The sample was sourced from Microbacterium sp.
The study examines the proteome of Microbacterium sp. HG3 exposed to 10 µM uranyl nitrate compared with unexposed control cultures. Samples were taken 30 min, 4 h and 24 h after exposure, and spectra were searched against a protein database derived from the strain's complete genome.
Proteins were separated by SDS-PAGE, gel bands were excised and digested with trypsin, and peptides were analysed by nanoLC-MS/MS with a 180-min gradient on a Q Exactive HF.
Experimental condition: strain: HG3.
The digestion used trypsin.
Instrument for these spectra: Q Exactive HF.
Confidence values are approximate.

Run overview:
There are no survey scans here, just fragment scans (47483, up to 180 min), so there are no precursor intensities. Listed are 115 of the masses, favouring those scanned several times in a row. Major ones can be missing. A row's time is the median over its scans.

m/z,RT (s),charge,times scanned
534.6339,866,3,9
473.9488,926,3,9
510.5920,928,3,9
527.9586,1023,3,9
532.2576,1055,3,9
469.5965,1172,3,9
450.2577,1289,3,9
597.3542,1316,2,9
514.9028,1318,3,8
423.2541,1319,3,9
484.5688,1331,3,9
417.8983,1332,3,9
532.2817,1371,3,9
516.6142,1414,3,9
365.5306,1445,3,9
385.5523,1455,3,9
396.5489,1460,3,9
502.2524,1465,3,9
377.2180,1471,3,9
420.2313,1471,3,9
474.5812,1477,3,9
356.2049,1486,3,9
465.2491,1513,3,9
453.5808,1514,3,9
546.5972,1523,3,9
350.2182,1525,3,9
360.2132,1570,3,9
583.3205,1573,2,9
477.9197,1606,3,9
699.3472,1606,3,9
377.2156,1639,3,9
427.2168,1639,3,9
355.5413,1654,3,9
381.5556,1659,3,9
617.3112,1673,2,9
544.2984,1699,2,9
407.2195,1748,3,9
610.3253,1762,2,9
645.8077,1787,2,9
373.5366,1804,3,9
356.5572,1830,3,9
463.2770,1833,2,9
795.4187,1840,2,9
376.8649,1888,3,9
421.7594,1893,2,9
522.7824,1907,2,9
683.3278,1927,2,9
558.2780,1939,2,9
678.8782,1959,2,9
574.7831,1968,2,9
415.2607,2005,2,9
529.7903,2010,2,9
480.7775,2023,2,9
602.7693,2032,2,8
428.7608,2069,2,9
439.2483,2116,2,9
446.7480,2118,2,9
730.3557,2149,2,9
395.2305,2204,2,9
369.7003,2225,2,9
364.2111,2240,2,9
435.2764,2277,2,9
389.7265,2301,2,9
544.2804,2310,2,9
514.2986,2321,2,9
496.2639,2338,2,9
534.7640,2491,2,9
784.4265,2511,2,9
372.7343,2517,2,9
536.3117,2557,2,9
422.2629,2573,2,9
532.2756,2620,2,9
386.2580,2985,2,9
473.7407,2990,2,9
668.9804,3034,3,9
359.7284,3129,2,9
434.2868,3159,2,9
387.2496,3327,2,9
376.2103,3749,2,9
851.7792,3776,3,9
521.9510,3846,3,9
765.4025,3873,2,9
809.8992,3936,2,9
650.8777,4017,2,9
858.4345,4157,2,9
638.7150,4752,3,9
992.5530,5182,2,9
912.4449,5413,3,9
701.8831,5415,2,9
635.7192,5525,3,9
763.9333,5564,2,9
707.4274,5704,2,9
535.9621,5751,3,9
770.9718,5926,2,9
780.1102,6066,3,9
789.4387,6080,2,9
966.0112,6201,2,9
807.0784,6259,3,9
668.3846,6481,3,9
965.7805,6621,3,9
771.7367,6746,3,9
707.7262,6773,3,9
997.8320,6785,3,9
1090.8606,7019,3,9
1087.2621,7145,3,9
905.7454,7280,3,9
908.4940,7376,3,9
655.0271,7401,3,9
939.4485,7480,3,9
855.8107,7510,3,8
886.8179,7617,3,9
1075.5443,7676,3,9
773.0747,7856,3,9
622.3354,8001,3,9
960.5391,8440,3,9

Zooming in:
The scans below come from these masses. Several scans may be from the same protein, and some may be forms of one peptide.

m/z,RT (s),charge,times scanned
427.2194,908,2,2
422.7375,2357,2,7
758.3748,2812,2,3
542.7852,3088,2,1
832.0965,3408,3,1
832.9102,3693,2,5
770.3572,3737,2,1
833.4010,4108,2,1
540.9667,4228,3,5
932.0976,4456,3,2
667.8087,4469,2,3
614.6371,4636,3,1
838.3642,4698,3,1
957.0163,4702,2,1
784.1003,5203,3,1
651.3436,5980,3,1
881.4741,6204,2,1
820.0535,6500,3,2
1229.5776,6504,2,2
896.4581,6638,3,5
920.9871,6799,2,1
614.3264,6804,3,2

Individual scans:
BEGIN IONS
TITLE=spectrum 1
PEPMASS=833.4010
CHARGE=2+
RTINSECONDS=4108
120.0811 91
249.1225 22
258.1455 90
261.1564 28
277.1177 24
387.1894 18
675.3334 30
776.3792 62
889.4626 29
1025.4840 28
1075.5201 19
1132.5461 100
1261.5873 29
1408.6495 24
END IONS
Sequences that fit:
1. SGIFEGN(+0.98)ALTADEVNK - 0.95
Protein: 50S ribosomal protein L10 (rplJ, A0ACD4B453, Microbacterium maritypicum)
Interpreted peaks:
* 120.0811 = immonium F
* 249.1225 = internal FE-CO
* 258.1455 = b3
* 261.1564 = y2
* 277.1177 = internal FE
* 675.3334 = y6
* 776.3792 = y7
* 889.4626 = y8
* 1075.5201 = y10
* 1132.5461 = y11
* 1261.5873 = y12
* 1408.6495 = y13

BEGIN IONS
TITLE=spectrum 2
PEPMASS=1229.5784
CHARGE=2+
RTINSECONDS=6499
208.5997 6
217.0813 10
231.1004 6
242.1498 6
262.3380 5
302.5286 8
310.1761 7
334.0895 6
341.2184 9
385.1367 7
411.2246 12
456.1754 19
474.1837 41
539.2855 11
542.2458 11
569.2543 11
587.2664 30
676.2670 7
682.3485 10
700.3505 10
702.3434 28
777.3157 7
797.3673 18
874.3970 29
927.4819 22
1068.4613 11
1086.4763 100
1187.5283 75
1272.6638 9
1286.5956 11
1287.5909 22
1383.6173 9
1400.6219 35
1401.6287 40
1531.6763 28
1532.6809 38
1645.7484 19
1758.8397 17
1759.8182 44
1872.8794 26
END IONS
Sequences that fit:
1. DTEGALLNLMNVTPDGDYQTYK - 0.99
Protein: Pyruvate dehydrogenase (Acetyl-transferring), homodimeric type (aceE, A0ACD4BAR4, Microbacterium maritypicum)
Interpreted peaks:
* 217.0813 = b2
* 231.1004 = internal TE
* 242.1498 = internal GAL
* 310.1761 = y2
* 341.2184 = internal LLN
* 385.1367 = b4-H2O
* 411.2246 = y3
* 456.1754 = b5-H2O
* 474.1837 = b5
* 539.2855 = y4
* 569.2543 = b6-H2O
* 587.2664 = b6
* 682.3485 = b7-H2O
* 700.3505 = b7
* 702.3434 = y5
* 797.3673 = b8-NH3
* 874.3970 = y7
* 927.4819 = b9
* 1068.4613 = y9-H2O
* 1086.4763 = y9
* 1187.5283 = y10
* 1286.5956 = y11
* 1383.6173 = y12-NH3
* 1400.6219 = y12
* 1401.6287 = y12 isotope
* 1531.6763 = y13
* 1532.6809 = y13 isotope

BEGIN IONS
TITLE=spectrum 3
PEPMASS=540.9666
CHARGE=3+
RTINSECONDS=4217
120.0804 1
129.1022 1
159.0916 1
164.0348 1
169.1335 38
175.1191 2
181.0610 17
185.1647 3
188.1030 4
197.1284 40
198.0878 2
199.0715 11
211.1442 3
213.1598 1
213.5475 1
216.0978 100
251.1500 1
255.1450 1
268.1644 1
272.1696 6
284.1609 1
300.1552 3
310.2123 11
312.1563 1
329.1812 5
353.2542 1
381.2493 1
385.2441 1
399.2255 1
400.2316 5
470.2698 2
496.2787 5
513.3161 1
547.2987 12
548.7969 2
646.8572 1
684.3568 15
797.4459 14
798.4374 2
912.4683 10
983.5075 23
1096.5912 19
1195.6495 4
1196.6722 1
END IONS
Sequences that fit:
1. SQIPVIADIHFQPR - 0.99
Protein: Flavodoxin-dependent (E)-4-hydroxy-3-methylbut-2-enyl-diphosphate synthase (ispG, A0ACD4B218, Microbacterium maritypicum)
Interpreted peaks:
* 120.0804 = immonium F
* 169.1335 = internal PV-CO
* 175.1191 = y1
* 185.1647 = internal VI-CO
* 188.1030 = a2
* 197.1284 = internal PV
* 198.0878 = b2-H2O
* 199.0715 = b2-NH3
* 211.1442 = internal IP
* 213.1598 = internal VI
* 216.0978 = b2
* 251.1500 = internal IH
* 255.1450 = y2-NH3
* 272.1696 = y2
* 300.1552 = internal IAD
* 310.2123 = internal IPV
* 312.1563 = b3-NH3
* 329.1812 = b3
* 381.2493 = internal PVIA
* 399.2255 = y6²⁺
* 400.2316 = y3
* 496.2787 = internal PVIAD
* 547.2987 = y4
* 548.7969 = y9²⁺
* 646.8572 = y11²⁺
* 684.3568 = y5
* 797.4459 = y6
* 912.4683 = y7
* 983.5075 = y8
* 1096.5912 = y9
* 1195.6495 = y10

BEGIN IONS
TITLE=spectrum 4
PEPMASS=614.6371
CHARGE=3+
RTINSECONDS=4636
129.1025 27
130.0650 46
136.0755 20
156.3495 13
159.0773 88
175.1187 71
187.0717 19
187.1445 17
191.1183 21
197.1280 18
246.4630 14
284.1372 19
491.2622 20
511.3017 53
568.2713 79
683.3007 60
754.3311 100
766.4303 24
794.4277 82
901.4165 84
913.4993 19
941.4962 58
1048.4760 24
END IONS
Sequences that fit:
1. GVRPTPWFFADYTER - 0.99
Interpreted peaks:
* 129.1025 = a2
* 136.0755 = immonium Y
* 159.0773 = internal AD-CO
* 175.1187 = y1
* 187.0717 = internal AD
* 284.1372 = internal PW
* 511.3017 = b5
* 568.2713 = y4
* 683.3007 = y5
* 754.3311 = y6
* 766.4303 = a7
* 794.4277 = b7
* 901.4165 = y7
* 913.4993 = a8
* 941.4962 = b8
* 1048.4760 = y8

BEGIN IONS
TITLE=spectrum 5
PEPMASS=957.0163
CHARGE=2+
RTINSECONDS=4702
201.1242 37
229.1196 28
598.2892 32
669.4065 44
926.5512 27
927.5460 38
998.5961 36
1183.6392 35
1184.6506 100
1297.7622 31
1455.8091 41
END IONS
Sequences that fit:
1. DIAGTGTIDAAGTVGPIGGIR isolated at M+1 - 0.60
2. something else - 0.40
Protein: endopeptidase La (PWF71_10880, A0AAJ5SJZ7, Microbacterium maritypicum), if the peptide is right
Interpreted peaks:
* 201.1242 = a2
* 229.1196 = b2
* 598.2892 = b7-H2O
* 669.4065 = y7
* 926.5512 = y10
* 1183.6392 = y13
* 1184.6506 = y13 isotope

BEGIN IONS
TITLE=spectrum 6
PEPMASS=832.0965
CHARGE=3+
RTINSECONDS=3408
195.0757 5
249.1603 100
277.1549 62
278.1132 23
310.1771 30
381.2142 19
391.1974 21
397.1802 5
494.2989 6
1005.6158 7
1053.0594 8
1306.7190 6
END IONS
Sequences that fit:
1. IYNPNGQHYTSVDRELLLAYK - 0.90
Protein: Pyruvate dehydrogenase (Acetyl-transferring), homodimeric type (aceE, A0ACD4BAR4, Microbacterium maritypicum)
Interpreted peaks:
* 249.1603 = a2
* 277.1549 = b2
* 278.1132 = internal YN
* 310.1771 = y2
* 381.2142 = y3
* 391.1974 = b3
* 494.2989 = y4
* 1005.6158 = y8

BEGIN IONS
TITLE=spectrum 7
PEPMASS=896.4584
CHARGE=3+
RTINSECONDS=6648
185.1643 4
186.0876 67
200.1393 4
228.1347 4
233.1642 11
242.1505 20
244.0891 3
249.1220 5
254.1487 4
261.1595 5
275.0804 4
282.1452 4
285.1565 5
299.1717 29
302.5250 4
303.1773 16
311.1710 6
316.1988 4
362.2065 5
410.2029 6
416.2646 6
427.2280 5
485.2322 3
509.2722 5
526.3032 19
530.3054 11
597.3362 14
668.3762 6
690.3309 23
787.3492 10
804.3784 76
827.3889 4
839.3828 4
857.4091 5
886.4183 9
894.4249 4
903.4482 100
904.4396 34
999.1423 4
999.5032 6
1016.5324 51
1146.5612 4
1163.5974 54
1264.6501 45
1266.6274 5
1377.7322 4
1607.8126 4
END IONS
Sequences that fit:
1. GQLQVAANEGLDNLTFIVNC(+57.02)NLQR - 0.99
Protein: a variant or close relative of Pyruvate dehydrogenase (Acetyl-transferring), homodimeric type (aceE, A0ACD4BAR4, Microbacterium maritypicum)
Interpreted peaks:
* 186.0876 = b2
* 200.1393 = internal QV-CO
* 228.1347 = internal QV
* 233.1642 = internal FI-CO
* 242.1505 = internal QL
* 249.1220 = internal TF
* 261.1595 = internal FI
* 275.0804 = internal NC(+57.02)
* 282.1452 = b3-NH3
* 299.1717 = b3
* 303.1773 = y2
* 362.2065 = internal LTF
* 410.2029 = b4-NH3
* 416.2646 = y3
* 427.2280 = b4
* 509.2722 = b5-NH3
* 526.3032 = b5
* 530.3054 = y4
* 597.3362 = b6
* 668.3762 = b7
* 690.3309 = y5
* 787.3492 = y6-NH3
* 804.3784 = y6
* 886.4183 = y7-NH3
* 894.4249 = b9-NH3
* 903.4482 = y7
* 999.5032 = y8-NH3
* 1016.5324 = y8
* 1163.5974 = y9
* 1264.6501 = y10
* 1377.7322 = y11

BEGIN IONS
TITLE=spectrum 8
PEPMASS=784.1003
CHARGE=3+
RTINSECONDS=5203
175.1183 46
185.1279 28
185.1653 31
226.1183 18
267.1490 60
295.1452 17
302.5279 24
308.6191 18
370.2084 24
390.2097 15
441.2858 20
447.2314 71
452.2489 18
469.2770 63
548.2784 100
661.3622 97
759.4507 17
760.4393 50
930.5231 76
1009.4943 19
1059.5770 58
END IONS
Sequences that fit:
1. ALGQVPQPGATATVEGLVLTGGASR - 0.90
Protein: Hemolysin family protein (NMQ05_07890, A0ACD4BAI9, Microbacterium maritypicum)
Interpreted peaks:
* 175.1183 = y1
* 185.1279 = b2
* 226.1183 = internal PQ
* 370.2084 = b4
* 390.2097 = y4
* 447.2314 = y5
* 452.2489 = b5-NH3
* 469.2770 = b5
* 548.2784 = y6
* 661.3622 = y7
* 1059.5770 = y11

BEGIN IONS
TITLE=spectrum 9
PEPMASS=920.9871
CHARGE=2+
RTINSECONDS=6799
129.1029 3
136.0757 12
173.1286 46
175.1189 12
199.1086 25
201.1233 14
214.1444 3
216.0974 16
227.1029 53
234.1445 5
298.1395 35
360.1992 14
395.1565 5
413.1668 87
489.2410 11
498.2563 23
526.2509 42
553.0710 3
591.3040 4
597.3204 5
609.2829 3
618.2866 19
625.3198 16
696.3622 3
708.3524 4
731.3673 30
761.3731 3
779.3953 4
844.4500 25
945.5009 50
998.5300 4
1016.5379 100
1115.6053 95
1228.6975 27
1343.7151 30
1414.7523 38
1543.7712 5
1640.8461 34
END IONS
Sequences that fit:
1. TVPEADIVATLIEEANR - 0.99
Protein: Flavodoxin-dependent (E)-4-hydroxy-3-methylbut-2-enyl-diphosphate synthase (ispG, A0ACD4B218, Microbacterium maritypicum)
Interpreted peaks:
* 173.1286 = a2
* 175.1189 = y1
* 199.1086 = internal PE-CO
* 201.1233 = b2
* 227.1029 = internal PE
* 298.1395 = internal PEA
* 360.1992 = y3
* 413.1668 = internal PEAD
* 489.2410 = y4
* 498.2563 = b5
* 526.2509 = internal PEADI
* 618.2866 = y5
* 625.3198 = internal PEADIV
* 708.3524 = b7-H2O
* 731.3673 = y6
* 844.4500 = y7
* 945.5009 = y8
* 998.5300 = y9-H2O
* 1016.5379 = y9
* 1115.6053 = y10
* 1228.6975 = y11
* 1343.7151 = y12
* 1414.7523 = y13
* 1640.8461 = y15

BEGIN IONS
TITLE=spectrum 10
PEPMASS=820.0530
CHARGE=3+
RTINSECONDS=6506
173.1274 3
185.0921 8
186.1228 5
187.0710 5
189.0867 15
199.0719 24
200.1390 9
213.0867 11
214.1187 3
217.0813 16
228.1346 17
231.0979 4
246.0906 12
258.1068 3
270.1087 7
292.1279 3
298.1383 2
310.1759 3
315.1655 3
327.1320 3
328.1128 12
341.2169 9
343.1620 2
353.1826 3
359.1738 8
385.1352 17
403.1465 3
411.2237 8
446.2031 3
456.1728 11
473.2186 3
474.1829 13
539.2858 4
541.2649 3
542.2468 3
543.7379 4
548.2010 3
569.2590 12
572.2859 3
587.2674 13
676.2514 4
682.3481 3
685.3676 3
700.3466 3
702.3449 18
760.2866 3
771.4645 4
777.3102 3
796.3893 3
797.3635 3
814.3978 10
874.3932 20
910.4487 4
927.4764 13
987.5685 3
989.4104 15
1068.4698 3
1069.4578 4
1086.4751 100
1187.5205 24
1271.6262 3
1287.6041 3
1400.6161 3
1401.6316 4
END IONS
The same neutral mass as scan 2, in a different charge state and at about the same time. Recurring here: that scan's y2, y3, y4, y5, y7, y9, y10 and y12.
Sequences that fit:
1. DTEGALLNLMNVTPDGDYQTYK - 0.99
Protein: Pyruvate dehydrogenase (Acetyl-transferring), homodimeric type (aceE, A0ACD4BAR4, Microbacterium maritypicum)
Interpreted peaks:
* 185.0921 = internal PD-CO
* 186.1228 = internal NV-CO
* 187.0710 = internal EG
* 189.0867 = a2
* 199.0719 = b2-H2O
* 200.1390 = internal LN-CO
* 213.0867 = internal PD
* 214.1187 = internal NV
* 217.0813 = b2
* 228.1346 = internal LN
* 231.0979 = internal TE
* 246.0906 = internal MN
* 258.1068 = internal EGA
* 270.1087 = internal PDG
* 292.1279 = internal YQ
* 310.1759 = y2
* 315.1655 = internal NVT
* 328.1128 = b3-H2O
* 341.2169 = internal LLN
* 343.1620 = y5-NH3²⁺
* 359.1738 = internal NLM
* 385.1352 = b4-H2O
* 403.1465 = b4
* 411.2237 = y3
* 446.2031 = internal MNVT
* 456.1728 = b5-H2O
* 473.2186 = internal NLMN
* 474.1829 = b5
* 539.2858 = y4
* 543.7379 = y9²⁺
* 548.2010 = internal PDGDY
* 569.2590 = b6-H2O
* 587.2674 = b6
* 682.3481 = b7-H2O
* 700.3466 = b7
* 702.3449 = y5
* 796.3893 = b8-H2O
* 797.3635 = b8-NH3
* 814.3978 = b8
* 874.3932 = y7
* 910.4487 = b9-NH3
* 927.4764 = b9
* 989.4104 = y8
* 1068.4698 = y9-H2O
* 1069.4578 = y9-NH3
* 1086.4751 = y9
* 1187.5205 = y10
* 1271.6262 = b12
* 1400.6161 = y12
* 1401.6316 = y12 isotope

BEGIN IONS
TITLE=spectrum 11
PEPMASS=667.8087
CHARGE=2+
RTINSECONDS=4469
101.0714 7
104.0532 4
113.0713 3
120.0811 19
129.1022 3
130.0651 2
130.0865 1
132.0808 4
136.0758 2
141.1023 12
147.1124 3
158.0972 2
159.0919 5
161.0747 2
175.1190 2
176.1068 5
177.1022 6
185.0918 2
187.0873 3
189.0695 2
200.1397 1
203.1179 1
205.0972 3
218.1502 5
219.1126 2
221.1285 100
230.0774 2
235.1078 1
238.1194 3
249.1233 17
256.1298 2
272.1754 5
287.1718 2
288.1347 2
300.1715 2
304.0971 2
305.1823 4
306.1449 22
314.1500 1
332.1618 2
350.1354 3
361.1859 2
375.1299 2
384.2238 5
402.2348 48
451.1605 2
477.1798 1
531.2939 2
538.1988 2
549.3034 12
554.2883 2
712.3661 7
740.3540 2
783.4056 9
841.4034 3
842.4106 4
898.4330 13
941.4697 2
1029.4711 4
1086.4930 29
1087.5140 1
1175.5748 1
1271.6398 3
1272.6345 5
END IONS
Sequences that fit:
1. TFGMDAYFPSAK - 0.99
Protein: Pyruvate dehydrogenase (Acetyl-transferring), homodimeric type (aceE, A0ACD4BAR4, Microbacterium maritypicum)
Interpreted peaks:
* 104.0532 = immonium M
* 120.0811 = immonium F
* 129.1022 = y1-H2O
* 130.0865 = y1-NH3
* 136.0758 = immonium Y
* 147.1124 = y1
* 161.0747 = internal GM-CO
* 177.1022 = internal FG-CO
* 185.0918 = internal PS
* 189.0695 = internal GM
* 200.1397 = y2-H2O
* 205.0972 = internal FG
* 218.1502 = y2
* 221.1285 = a2
* 235.1078 = internal AY
* 238.1194 = internal PSA-H2O
* 249.1233 = b2
* 256.1298 = internal PSA
* 287.1718 = y3-H2O
* 288.1347 = b3-H2O
* 304.0971 = internal GMD
* 305.1823 = y3
* 306.1449 = b3
* 314.1500 = internal FPS-H2O
* 332.1618 = internal FPS
* 350.1354 = internal DAY
* 384.2238 = y4-H2O
* 402.2348 = y4
* 531.2939 = y5-H2O
* 549.3034 = y5
* 712.3661 = y6
* 783.4056 = y7
* 898.4330 = y8
* 1029.4711 = y9
* 1086.4930 = y10

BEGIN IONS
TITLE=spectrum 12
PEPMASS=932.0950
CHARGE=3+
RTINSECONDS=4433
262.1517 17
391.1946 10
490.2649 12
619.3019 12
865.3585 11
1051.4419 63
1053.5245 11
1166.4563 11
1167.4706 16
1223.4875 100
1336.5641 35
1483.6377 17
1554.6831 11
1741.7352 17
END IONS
Sequences that fit:
1. GIKDVSDSHVWAYLGDGEMDEVESR - 0.75
2. GIKDTSQSHVWAFLGDGEMDEVESR isolated at M+1 - 0.15
Different peptides fit this precursor.
Protein: a variant or close relative of Pyruvate dehydrogenase (Acetyl-transferring), homodimeric type (aceE, A0ACD4BAR4, Microbacterium maritypicum), if the peptide is right
Interpreted peaks (first sequence):
* 262.1517 = y2
* 391.1946 = y3
* 490.2649 = y4
* 619.3019 = y5
* 865.3585 = y7
* 1051.4419 = y9
* 1166.4563 = y10
* 1223.4875 = y11
* 1336.5641 = y12

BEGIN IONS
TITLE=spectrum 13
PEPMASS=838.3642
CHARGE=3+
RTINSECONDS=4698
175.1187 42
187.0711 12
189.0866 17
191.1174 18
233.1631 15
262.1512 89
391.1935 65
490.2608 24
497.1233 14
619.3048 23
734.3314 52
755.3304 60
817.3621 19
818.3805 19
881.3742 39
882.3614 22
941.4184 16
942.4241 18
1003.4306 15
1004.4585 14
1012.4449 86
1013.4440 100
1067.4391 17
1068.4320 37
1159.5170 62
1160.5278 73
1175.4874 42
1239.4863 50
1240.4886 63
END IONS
Sequences that fit:
1. DVSDSHVWAYLGDGEM(+15.99)DEVESR isolated at M+1 - 0.90
Protein: a variant or close relative of Pyruvate dehydrogenase (Acetyl-transferring), homodimeric type (aceE, A0ACD4BAR4, Microbacterium maritypicum)
Interpreted peaks:
* 175.1187 = y1
* 262.1512 = y2
* 391.1935 = y3
* 490.2608 = y4
* 619.3048 = y5
* 734.3314 = y6
* 881.3742 = y7
* 1003.4306 = y9-CH4SO
* 1067.4391 = y9
* 1175.4874 = y11-CH4SO
* 1239.4863 = y11
* 1240.4886 = y11 isotope

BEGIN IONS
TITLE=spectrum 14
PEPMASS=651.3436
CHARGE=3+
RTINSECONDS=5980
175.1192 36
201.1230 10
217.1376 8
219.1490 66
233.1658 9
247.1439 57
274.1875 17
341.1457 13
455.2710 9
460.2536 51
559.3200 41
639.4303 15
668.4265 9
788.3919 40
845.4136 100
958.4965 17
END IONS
Sequences that fit:
1. VFLASTVEFLGNDVGEVR - 0.90
Interpreted peaks:
* 175.1192 = y1
* 201.1230 = internal TV
* 219.1490 = a2
* 247.1439 = b2
* 274.1875 = y2
* 460.2536 = y4
* 559.3200 = y5
* 788.3919 = y7
* 845.4136 = y8
* 958.4965 = y9

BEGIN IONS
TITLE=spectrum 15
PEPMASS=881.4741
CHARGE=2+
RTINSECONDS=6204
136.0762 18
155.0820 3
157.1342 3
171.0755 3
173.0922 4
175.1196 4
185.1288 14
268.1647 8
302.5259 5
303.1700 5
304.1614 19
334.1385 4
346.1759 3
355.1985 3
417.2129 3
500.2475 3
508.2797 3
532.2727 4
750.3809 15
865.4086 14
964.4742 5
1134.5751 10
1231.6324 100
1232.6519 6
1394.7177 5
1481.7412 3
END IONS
Sequences that fit: no peptide assigned

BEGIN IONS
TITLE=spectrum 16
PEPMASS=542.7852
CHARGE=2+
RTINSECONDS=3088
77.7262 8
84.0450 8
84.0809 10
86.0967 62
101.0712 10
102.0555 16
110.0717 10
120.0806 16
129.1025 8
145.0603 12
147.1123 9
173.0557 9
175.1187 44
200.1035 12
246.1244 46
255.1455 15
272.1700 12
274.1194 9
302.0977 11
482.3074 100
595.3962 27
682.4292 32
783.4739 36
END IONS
Sequences that fit:
1. DGETSLPLPR - 0.99
Interpreted peaks:
* 84.0450 = immonium E-H2O
* 86.0967 = immonium L/I
* 102.0555 = immonium E
* 145.0603 = a2
* 173.0557 = b2
* 175.1187 = y1
* 255.1455 = y2-NH3
* 272.1700 = y2
* 302.0977 = b3
* 482.3074 = y4
* 595.3962 = y5
* 682.4292 = y6
* 783.4739 = y7

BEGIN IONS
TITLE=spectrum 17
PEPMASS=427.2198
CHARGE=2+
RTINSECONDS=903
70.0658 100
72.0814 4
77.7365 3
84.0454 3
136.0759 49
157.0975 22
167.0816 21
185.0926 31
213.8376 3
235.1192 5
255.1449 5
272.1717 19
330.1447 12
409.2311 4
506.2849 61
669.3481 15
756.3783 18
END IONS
Sequences that fit:
1. PSYPHPR - 0.99
Protein: Pyruvate dehydrogenase (Acetyl-transferring), homodimeric type (aceE, A0ACD4BAR4, Microbacterium maritypicum)
Interpreted peaks:
* 70.0658 = immonium P
* 136.0759 = immonium Y
* 157.0975 = a2
* 167.0816 = b2-H2O
* 185.0926 = b2
* 235.1192 = internal PH
* 255.1449 = y2-NH3
* 272.1717 = y2
* 330.1447 = b3-H2O
* 409.2311 = y3
* 506.2849 = y4
* 669.3481 = y5
* 756.3783 = y6

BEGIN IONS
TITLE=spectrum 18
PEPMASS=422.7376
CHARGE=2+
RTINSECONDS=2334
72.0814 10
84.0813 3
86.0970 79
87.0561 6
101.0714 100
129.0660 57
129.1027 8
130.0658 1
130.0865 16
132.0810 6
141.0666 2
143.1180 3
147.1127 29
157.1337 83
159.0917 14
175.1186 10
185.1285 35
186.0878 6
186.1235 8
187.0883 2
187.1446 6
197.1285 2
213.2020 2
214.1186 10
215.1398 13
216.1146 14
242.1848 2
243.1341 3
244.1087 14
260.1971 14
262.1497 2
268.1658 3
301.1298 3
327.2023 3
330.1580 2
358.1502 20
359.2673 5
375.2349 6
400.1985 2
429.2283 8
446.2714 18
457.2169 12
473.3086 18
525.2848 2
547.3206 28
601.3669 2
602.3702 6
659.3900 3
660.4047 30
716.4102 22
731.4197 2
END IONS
Sequences that fit:
1. GAGWNVIK - 0.99
Protein: Pyruvate dehydrogenase (Acetyl-transferring), homodimeric type (aceE, A0ACD4BAR4, Microbacterium maritypicum)
Interpreted peaks:
* 72.0814 = immonium V
* 84.0813 = immonium K-NH3
* 86.0970 = immonium L/I
* 87.0561 = immonium N
* 101.0714 = a2
* 129.0660 = b2
* 129.1027 = y1-H2O
* 130.0865 = y1-NH3
* 147.1127 = y1
* 159.0917 = immonium W
* 186.0878 = b3
* 186.1235 = internal NV-CO
* 214.1186 = internal NV
* 216.1146 = internal GW-CO
* 242.1848 = y2-H2O
* 244.1087 = internal GW
* 260.1971 = y2
* 301.1298 = internal WN
* 327.2023 = internal NVI
* 358.1502 = internal GWN
* 359.2673 = y3
* 400.1985 = internal WNV
* 457.2169 = internal GWNV
* 473.3086 = y4
* 659.3900 = y5
* 716.4102 = y6
Apparently also in the isolation window: AILTAISR, 2+, precursor 422.77. Ions: y1 175.1186, b2 185.1285, y2 262.1497, y3 375.2349, y4 446.2714, y5 547.3206, y6 660.4047

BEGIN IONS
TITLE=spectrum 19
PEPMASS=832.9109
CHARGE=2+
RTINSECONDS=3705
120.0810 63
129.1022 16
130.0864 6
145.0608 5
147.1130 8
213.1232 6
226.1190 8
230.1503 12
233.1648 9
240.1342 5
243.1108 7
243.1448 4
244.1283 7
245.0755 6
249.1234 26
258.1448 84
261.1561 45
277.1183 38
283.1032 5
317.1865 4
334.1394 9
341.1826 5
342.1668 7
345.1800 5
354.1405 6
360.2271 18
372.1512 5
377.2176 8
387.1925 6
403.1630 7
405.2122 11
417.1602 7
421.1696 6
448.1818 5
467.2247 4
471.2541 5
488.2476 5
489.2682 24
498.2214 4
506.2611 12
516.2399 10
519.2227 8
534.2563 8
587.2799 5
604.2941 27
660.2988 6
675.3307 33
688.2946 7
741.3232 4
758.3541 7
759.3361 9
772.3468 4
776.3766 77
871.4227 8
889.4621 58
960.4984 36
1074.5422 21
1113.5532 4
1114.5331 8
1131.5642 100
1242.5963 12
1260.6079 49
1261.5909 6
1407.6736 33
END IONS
Relative to scan 1, the neutral mass is about 0.98 Da lighter. Recurring here: scan 1's b3, y2, y6, y7 and y8. Shifted by that mass: scan 1's y10 to 1074.5422, y11 to 1131.5642, y12 to 1260.6079, y13 to 1407.6736.
Sequences that fit:
1. SGIFEGNALTADEVNK - 0.99
Protein: 50S ribosomal protein L10 (rplJ, A0ACD4B453, Microbacterium maritypicum)
Interpreted peaks:
* 120.0810 = immonium F
* 129.1022 = y1-H2O
* 130.0864 = y1-NH3
* 145.0608 = b2
* 147.1130 = y1
* 230.1503 = a3
* 240.1342 = b3-H2O
* 243.1108 = internal GNA
* 243.1448 = y2-H2O
* 244.1283 = y2-NH3
* 245.0755 = internal DE
* 249.1234 = internal FE-CO
* 258.1448 = b3
* 261.1561 = y2
* 277.1183 = internal FE
* 334.1394 = internal FEG
* 360.2271 = y3
* 372.1512 = internal EGNA
* 377.2176 = a4
* 405.2122 = b4
* 417.1602 = internal TADE
* 448.1818 = internal FEGN
* 471.2541 = y4-H2O
* 489.2682 = y4
* 506.2611 = a5
* 516.2399 = b5-H2O
* 534.2563 = b5
* 604.2941 = y5
* 675.3307 = y6
* 688.2946 = b7-NH3
* 758.3541 = b8-H2O
* 759.3361 = b8-NH3
* 776.3766 = y7
* 871.4227 = b9-H2O
* 889.4621 = y8
* 960.4984 = y9
* 1074.5422 = y10
* 1113.5532 = y11-H2O
* 1114.5331 = y11-NH3
* 1131.5642 = y11
* 1242.5963 = y12-H2O
* 1260.6079 = y12
* 1407.6736 = y13

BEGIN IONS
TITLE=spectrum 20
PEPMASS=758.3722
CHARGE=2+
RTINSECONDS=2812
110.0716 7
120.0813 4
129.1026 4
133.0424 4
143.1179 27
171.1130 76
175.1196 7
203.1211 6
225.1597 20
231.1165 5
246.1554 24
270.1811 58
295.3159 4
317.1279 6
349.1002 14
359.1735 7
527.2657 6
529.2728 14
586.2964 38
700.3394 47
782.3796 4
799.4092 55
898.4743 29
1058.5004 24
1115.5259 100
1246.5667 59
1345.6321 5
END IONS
Sequences that fit:
1. VAVMGC(+57.02)VVNGPGEAR - 0.99
Protein: Flavodoxin-dependent (E)-4-hydroxy-3-methylbut-2-enyl-diphosphate synthase (ispG, A0ACD4B218, Microbacterium maritypicum)
Interpreted peaks:
* 133.0424 = immonium C(cam)
* 143.1179 = a2
* 171.1130 = b2
* 175.1196 = y1
* 203.1211 = internal VM-CO
* 231.1165 = internal VM
* 246.1554 = y2
* 270.1811 = b3
* 317.1279 = internal GC(+57.02)V
* 349.1002 = internal MGC(+57.02)
* 359.1735 = internal C(+57.02)VV
* 529.2728 = y5
* 586.2964 = y6
* 700.3394 = y7
* 782.3796 = y8-NH3
* 799.4092 = y8
* 898.4743 = y9
* 1058.5004 = y10
* 1115.5259 = y11
* 1246.5667 = y12
* 1345.6321 = y13

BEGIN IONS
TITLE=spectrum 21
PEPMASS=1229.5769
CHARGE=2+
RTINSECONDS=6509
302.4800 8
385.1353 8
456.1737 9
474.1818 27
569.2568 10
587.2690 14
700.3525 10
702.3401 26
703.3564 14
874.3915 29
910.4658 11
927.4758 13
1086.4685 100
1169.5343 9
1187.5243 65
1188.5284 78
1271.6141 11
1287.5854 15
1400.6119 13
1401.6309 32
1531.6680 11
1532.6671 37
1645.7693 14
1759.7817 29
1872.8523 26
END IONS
The same neutral mass as scan 10, at another charge and at about the same time. The peaks in common include that scan's b7, b9, b12, y5, y7, y9, y10 and y12.
Sequences that fit:
1. DTEGALLNLMNVTPDGDYQTYK - 0.90
Protein: Pyruvate dehydrogenase (Acetyl-transferring), homodimeric type (aceE, A0ACD4BAR4, Microbacterium maritypicum)
Interpreted peaks:
* 385.1353 = b4-H2O
* 456.1737 = b5-H2O
* 474.1818 = b5
* 569.2568 = b6-H2O
* 587.2690 = b6
* 700.3525 = b7
* 702.3401 = y5
* 874.3915 = y7
* 910.4658 = b9-NH3
* 927.4758 = b9
* 1086.4685 = y9
* 1169.5343 = y10-H2O
* 1187.5243 = y10
* 1188.5284 = y10 isotope
* 1271.6141 = b12
* 1400.6119 = y12
* 1531.6680 = y13

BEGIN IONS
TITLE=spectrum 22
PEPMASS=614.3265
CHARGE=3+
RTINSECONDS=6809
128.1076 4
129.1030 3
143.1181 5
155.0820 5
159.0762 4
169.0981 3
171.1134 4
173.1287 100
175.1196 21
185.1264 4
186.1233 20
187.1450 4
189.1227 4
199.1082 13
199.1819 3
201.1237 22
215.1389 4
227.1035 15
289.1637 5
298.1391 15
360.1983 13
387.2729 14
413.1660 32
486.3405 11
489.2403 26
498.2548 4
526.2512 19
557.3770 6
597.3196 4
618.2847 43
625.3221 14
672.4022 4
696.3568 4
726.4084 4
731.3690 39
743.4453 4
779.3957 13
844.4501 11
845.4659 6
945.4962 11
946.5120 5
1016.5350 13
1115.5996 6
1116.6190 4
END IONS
The same neutral mass as scan 9, at another charge and at about the same time. Recurring here: scan 9's y3, y4, y5, y6, y7, y8, y9 and y10.
Sequences that fit:
1. TVPEADIVATLIEEANR - 0.99
Protein: Flavodoxin-dependent (E)-4-hydroxy-3-methylbut-2-enyl-diphosphate synthase (ispG, A0ACD4B218, Microbacterium maritypicum)
Interpreted peaks:
* 143.1181 = internal VA-CO
* 171.1134 = internal VA
* 173.1287 = a2
* 175.1196 = y1
* 187.1450 = internal TL-CO
* 199.1082 = internal PE-CO
* 201.1237 = b2
* 215.1389 = internal TL
* 227.1035 = internal PE
* 289.1637 = y2
* 298.1391 = internal PEA
* 360.1983 = y3
* 413.1660 = internal PEAD
* 489.2403 = y4
* 498.2548 = b5
* 526.2512 = internal PEADI
* 618.2847 = y5
* 625.3221 = internal PEADIV
* 731.3690 = y6
* 844.4501 = y7
* 945.4962 = y8
* 1016.5350 = y9
* 1115.5996 = y10

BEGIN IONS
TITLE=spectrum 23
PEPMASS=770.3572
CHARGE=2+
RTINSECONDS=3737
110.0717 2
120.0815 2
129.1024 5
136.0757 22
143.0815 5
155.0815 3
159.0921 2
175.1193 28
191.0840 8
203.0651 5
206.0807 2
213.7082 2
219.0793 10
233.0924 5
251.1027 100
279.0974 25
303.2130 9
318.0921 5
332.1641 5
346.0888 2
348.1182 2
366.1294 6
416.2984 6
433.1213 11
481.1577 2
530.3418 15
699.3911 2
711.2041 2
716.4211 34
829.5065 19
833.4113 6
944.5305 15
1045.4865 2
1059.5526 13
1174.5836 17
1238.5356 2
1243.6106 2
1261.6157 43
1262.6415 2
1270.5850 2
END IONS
Sequences that fit:
1. DYSDDDIWNLKR - 0.99
Protein: Pyruvate dehydrogenase (Acetyl-transferring), homodimeric type (aceE, A0ACD4BAR4, Microbacterium maritypicum)
Interpreted peaks:
* 136.0757 = immonium Y
* 159.0921 = immonium W
* 175.1193 = y1
* 203.0651 = internal SD
* 251.1027 = a2
* 279.0974 = b2
* 303.2130 = y2
* 318.0921 = internal SDD
* 346.0888 = internal DDD
* 348.1182 = b3-H2O
* 366.1294 = b3
* 416.2984 = y3
* 433.1213 = internal SDDD
* 481.1577 = b4
* 530.3418 = y4
* 699.3911 = y5-NH3
* 711.2041 = b6
* 716.4211 = y5
* 829.5065 = y6
* 944.5305 = y7
* 1059.5526 = y8
* 1174.5836 = y9
* 1243.6106 = y10-H2O
* 1261.6157 = y10

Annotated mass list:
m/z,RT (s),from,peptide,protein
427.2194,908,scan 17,PSYPHPR,aceE
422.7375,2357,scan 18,GAGWNVIK,aceE
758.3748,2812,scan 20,VAVMGC(+57.02)VVNGPGEAR,ispG
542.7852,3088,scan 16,DGETSLPLPR,-
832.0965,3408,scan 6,IYNPNGQHYTSVDRELLLAYK,aceE
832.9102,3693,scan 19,SGIFEGNALTADEVNK,rplJ
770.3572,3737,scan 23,DYSDDDIWNLKR,aceE
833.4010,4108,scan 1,SGIFEGN(+0.98)ALTADEVNK,rplJ
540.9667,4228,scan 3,SQIPVIADIHFQPR,ispG
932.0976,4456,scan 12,GIKDVSDSHVWAYLGDGEMDEVESR (uncertain),"a variant or close relative of aceE, if the peptide is right"
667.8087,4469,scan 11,TFGMDAYFPSAK,aceE
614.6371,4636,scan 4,GVRPTPWFFADYTER,-
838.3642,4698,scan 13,DVSDSHVWAYLGDGEM(+15.99)DEVESR isolated at M+1,a variant or close relative of aceE
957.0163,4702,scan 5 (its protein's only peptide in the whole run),DIAGTGTIDAAGTVGPIGGIR isolated at M+1 (uncertain),"endopeptidase La (A0AAJ5SJZ7), if the peptide is right (rests on one peptide)"
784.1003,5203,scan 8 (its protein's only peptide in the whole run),ALGQVPQPGATATVEGLVLTGGASR,Hemolysin family protein (A0ACD4BAI9) (rests on one peptide)
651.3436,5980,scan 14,VFLASTVEFLGNDVGEVR,-
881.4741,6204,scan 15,no label,-
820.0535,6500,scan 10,DTEGALLNLMNVTPDGDYQTYK,aceE
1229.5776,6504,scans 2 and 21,DTEGALLNLMNVTPDGDYQTYK,aceE
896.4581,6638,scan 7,GQLQVAANEGLDNLTFIVNC(+57.02)NLQR,a variant or close relative of aceE
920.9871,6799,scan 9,TVPEADIVATLIEEANR,ispG
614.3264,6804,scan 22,TVPEADIVATLIEEANR,ispG

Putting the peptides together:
- Scans 2, 6, 7, 10, 11, 13, 17, 18, 21 and 23: 8 peptides of Pyruvate dehydrogenase (Acetyl-transferring), homodimeric type (aceE, A0ACD4BAR4, Microbacterium maritypicum) or of its close relatives. Scan 12 may belong here too.
- Scans 3, 9, 20 and 22: 3 peptides of Flavodoxin-dependent (E)-4-hydroxy-3-methylbut-2-enyl-diphosphate synthase (ispG, A0ACD4B218, Microbacterium maritypicum). These scans cover residues 88-101, 310-324 and 348-364 of its 383 residues.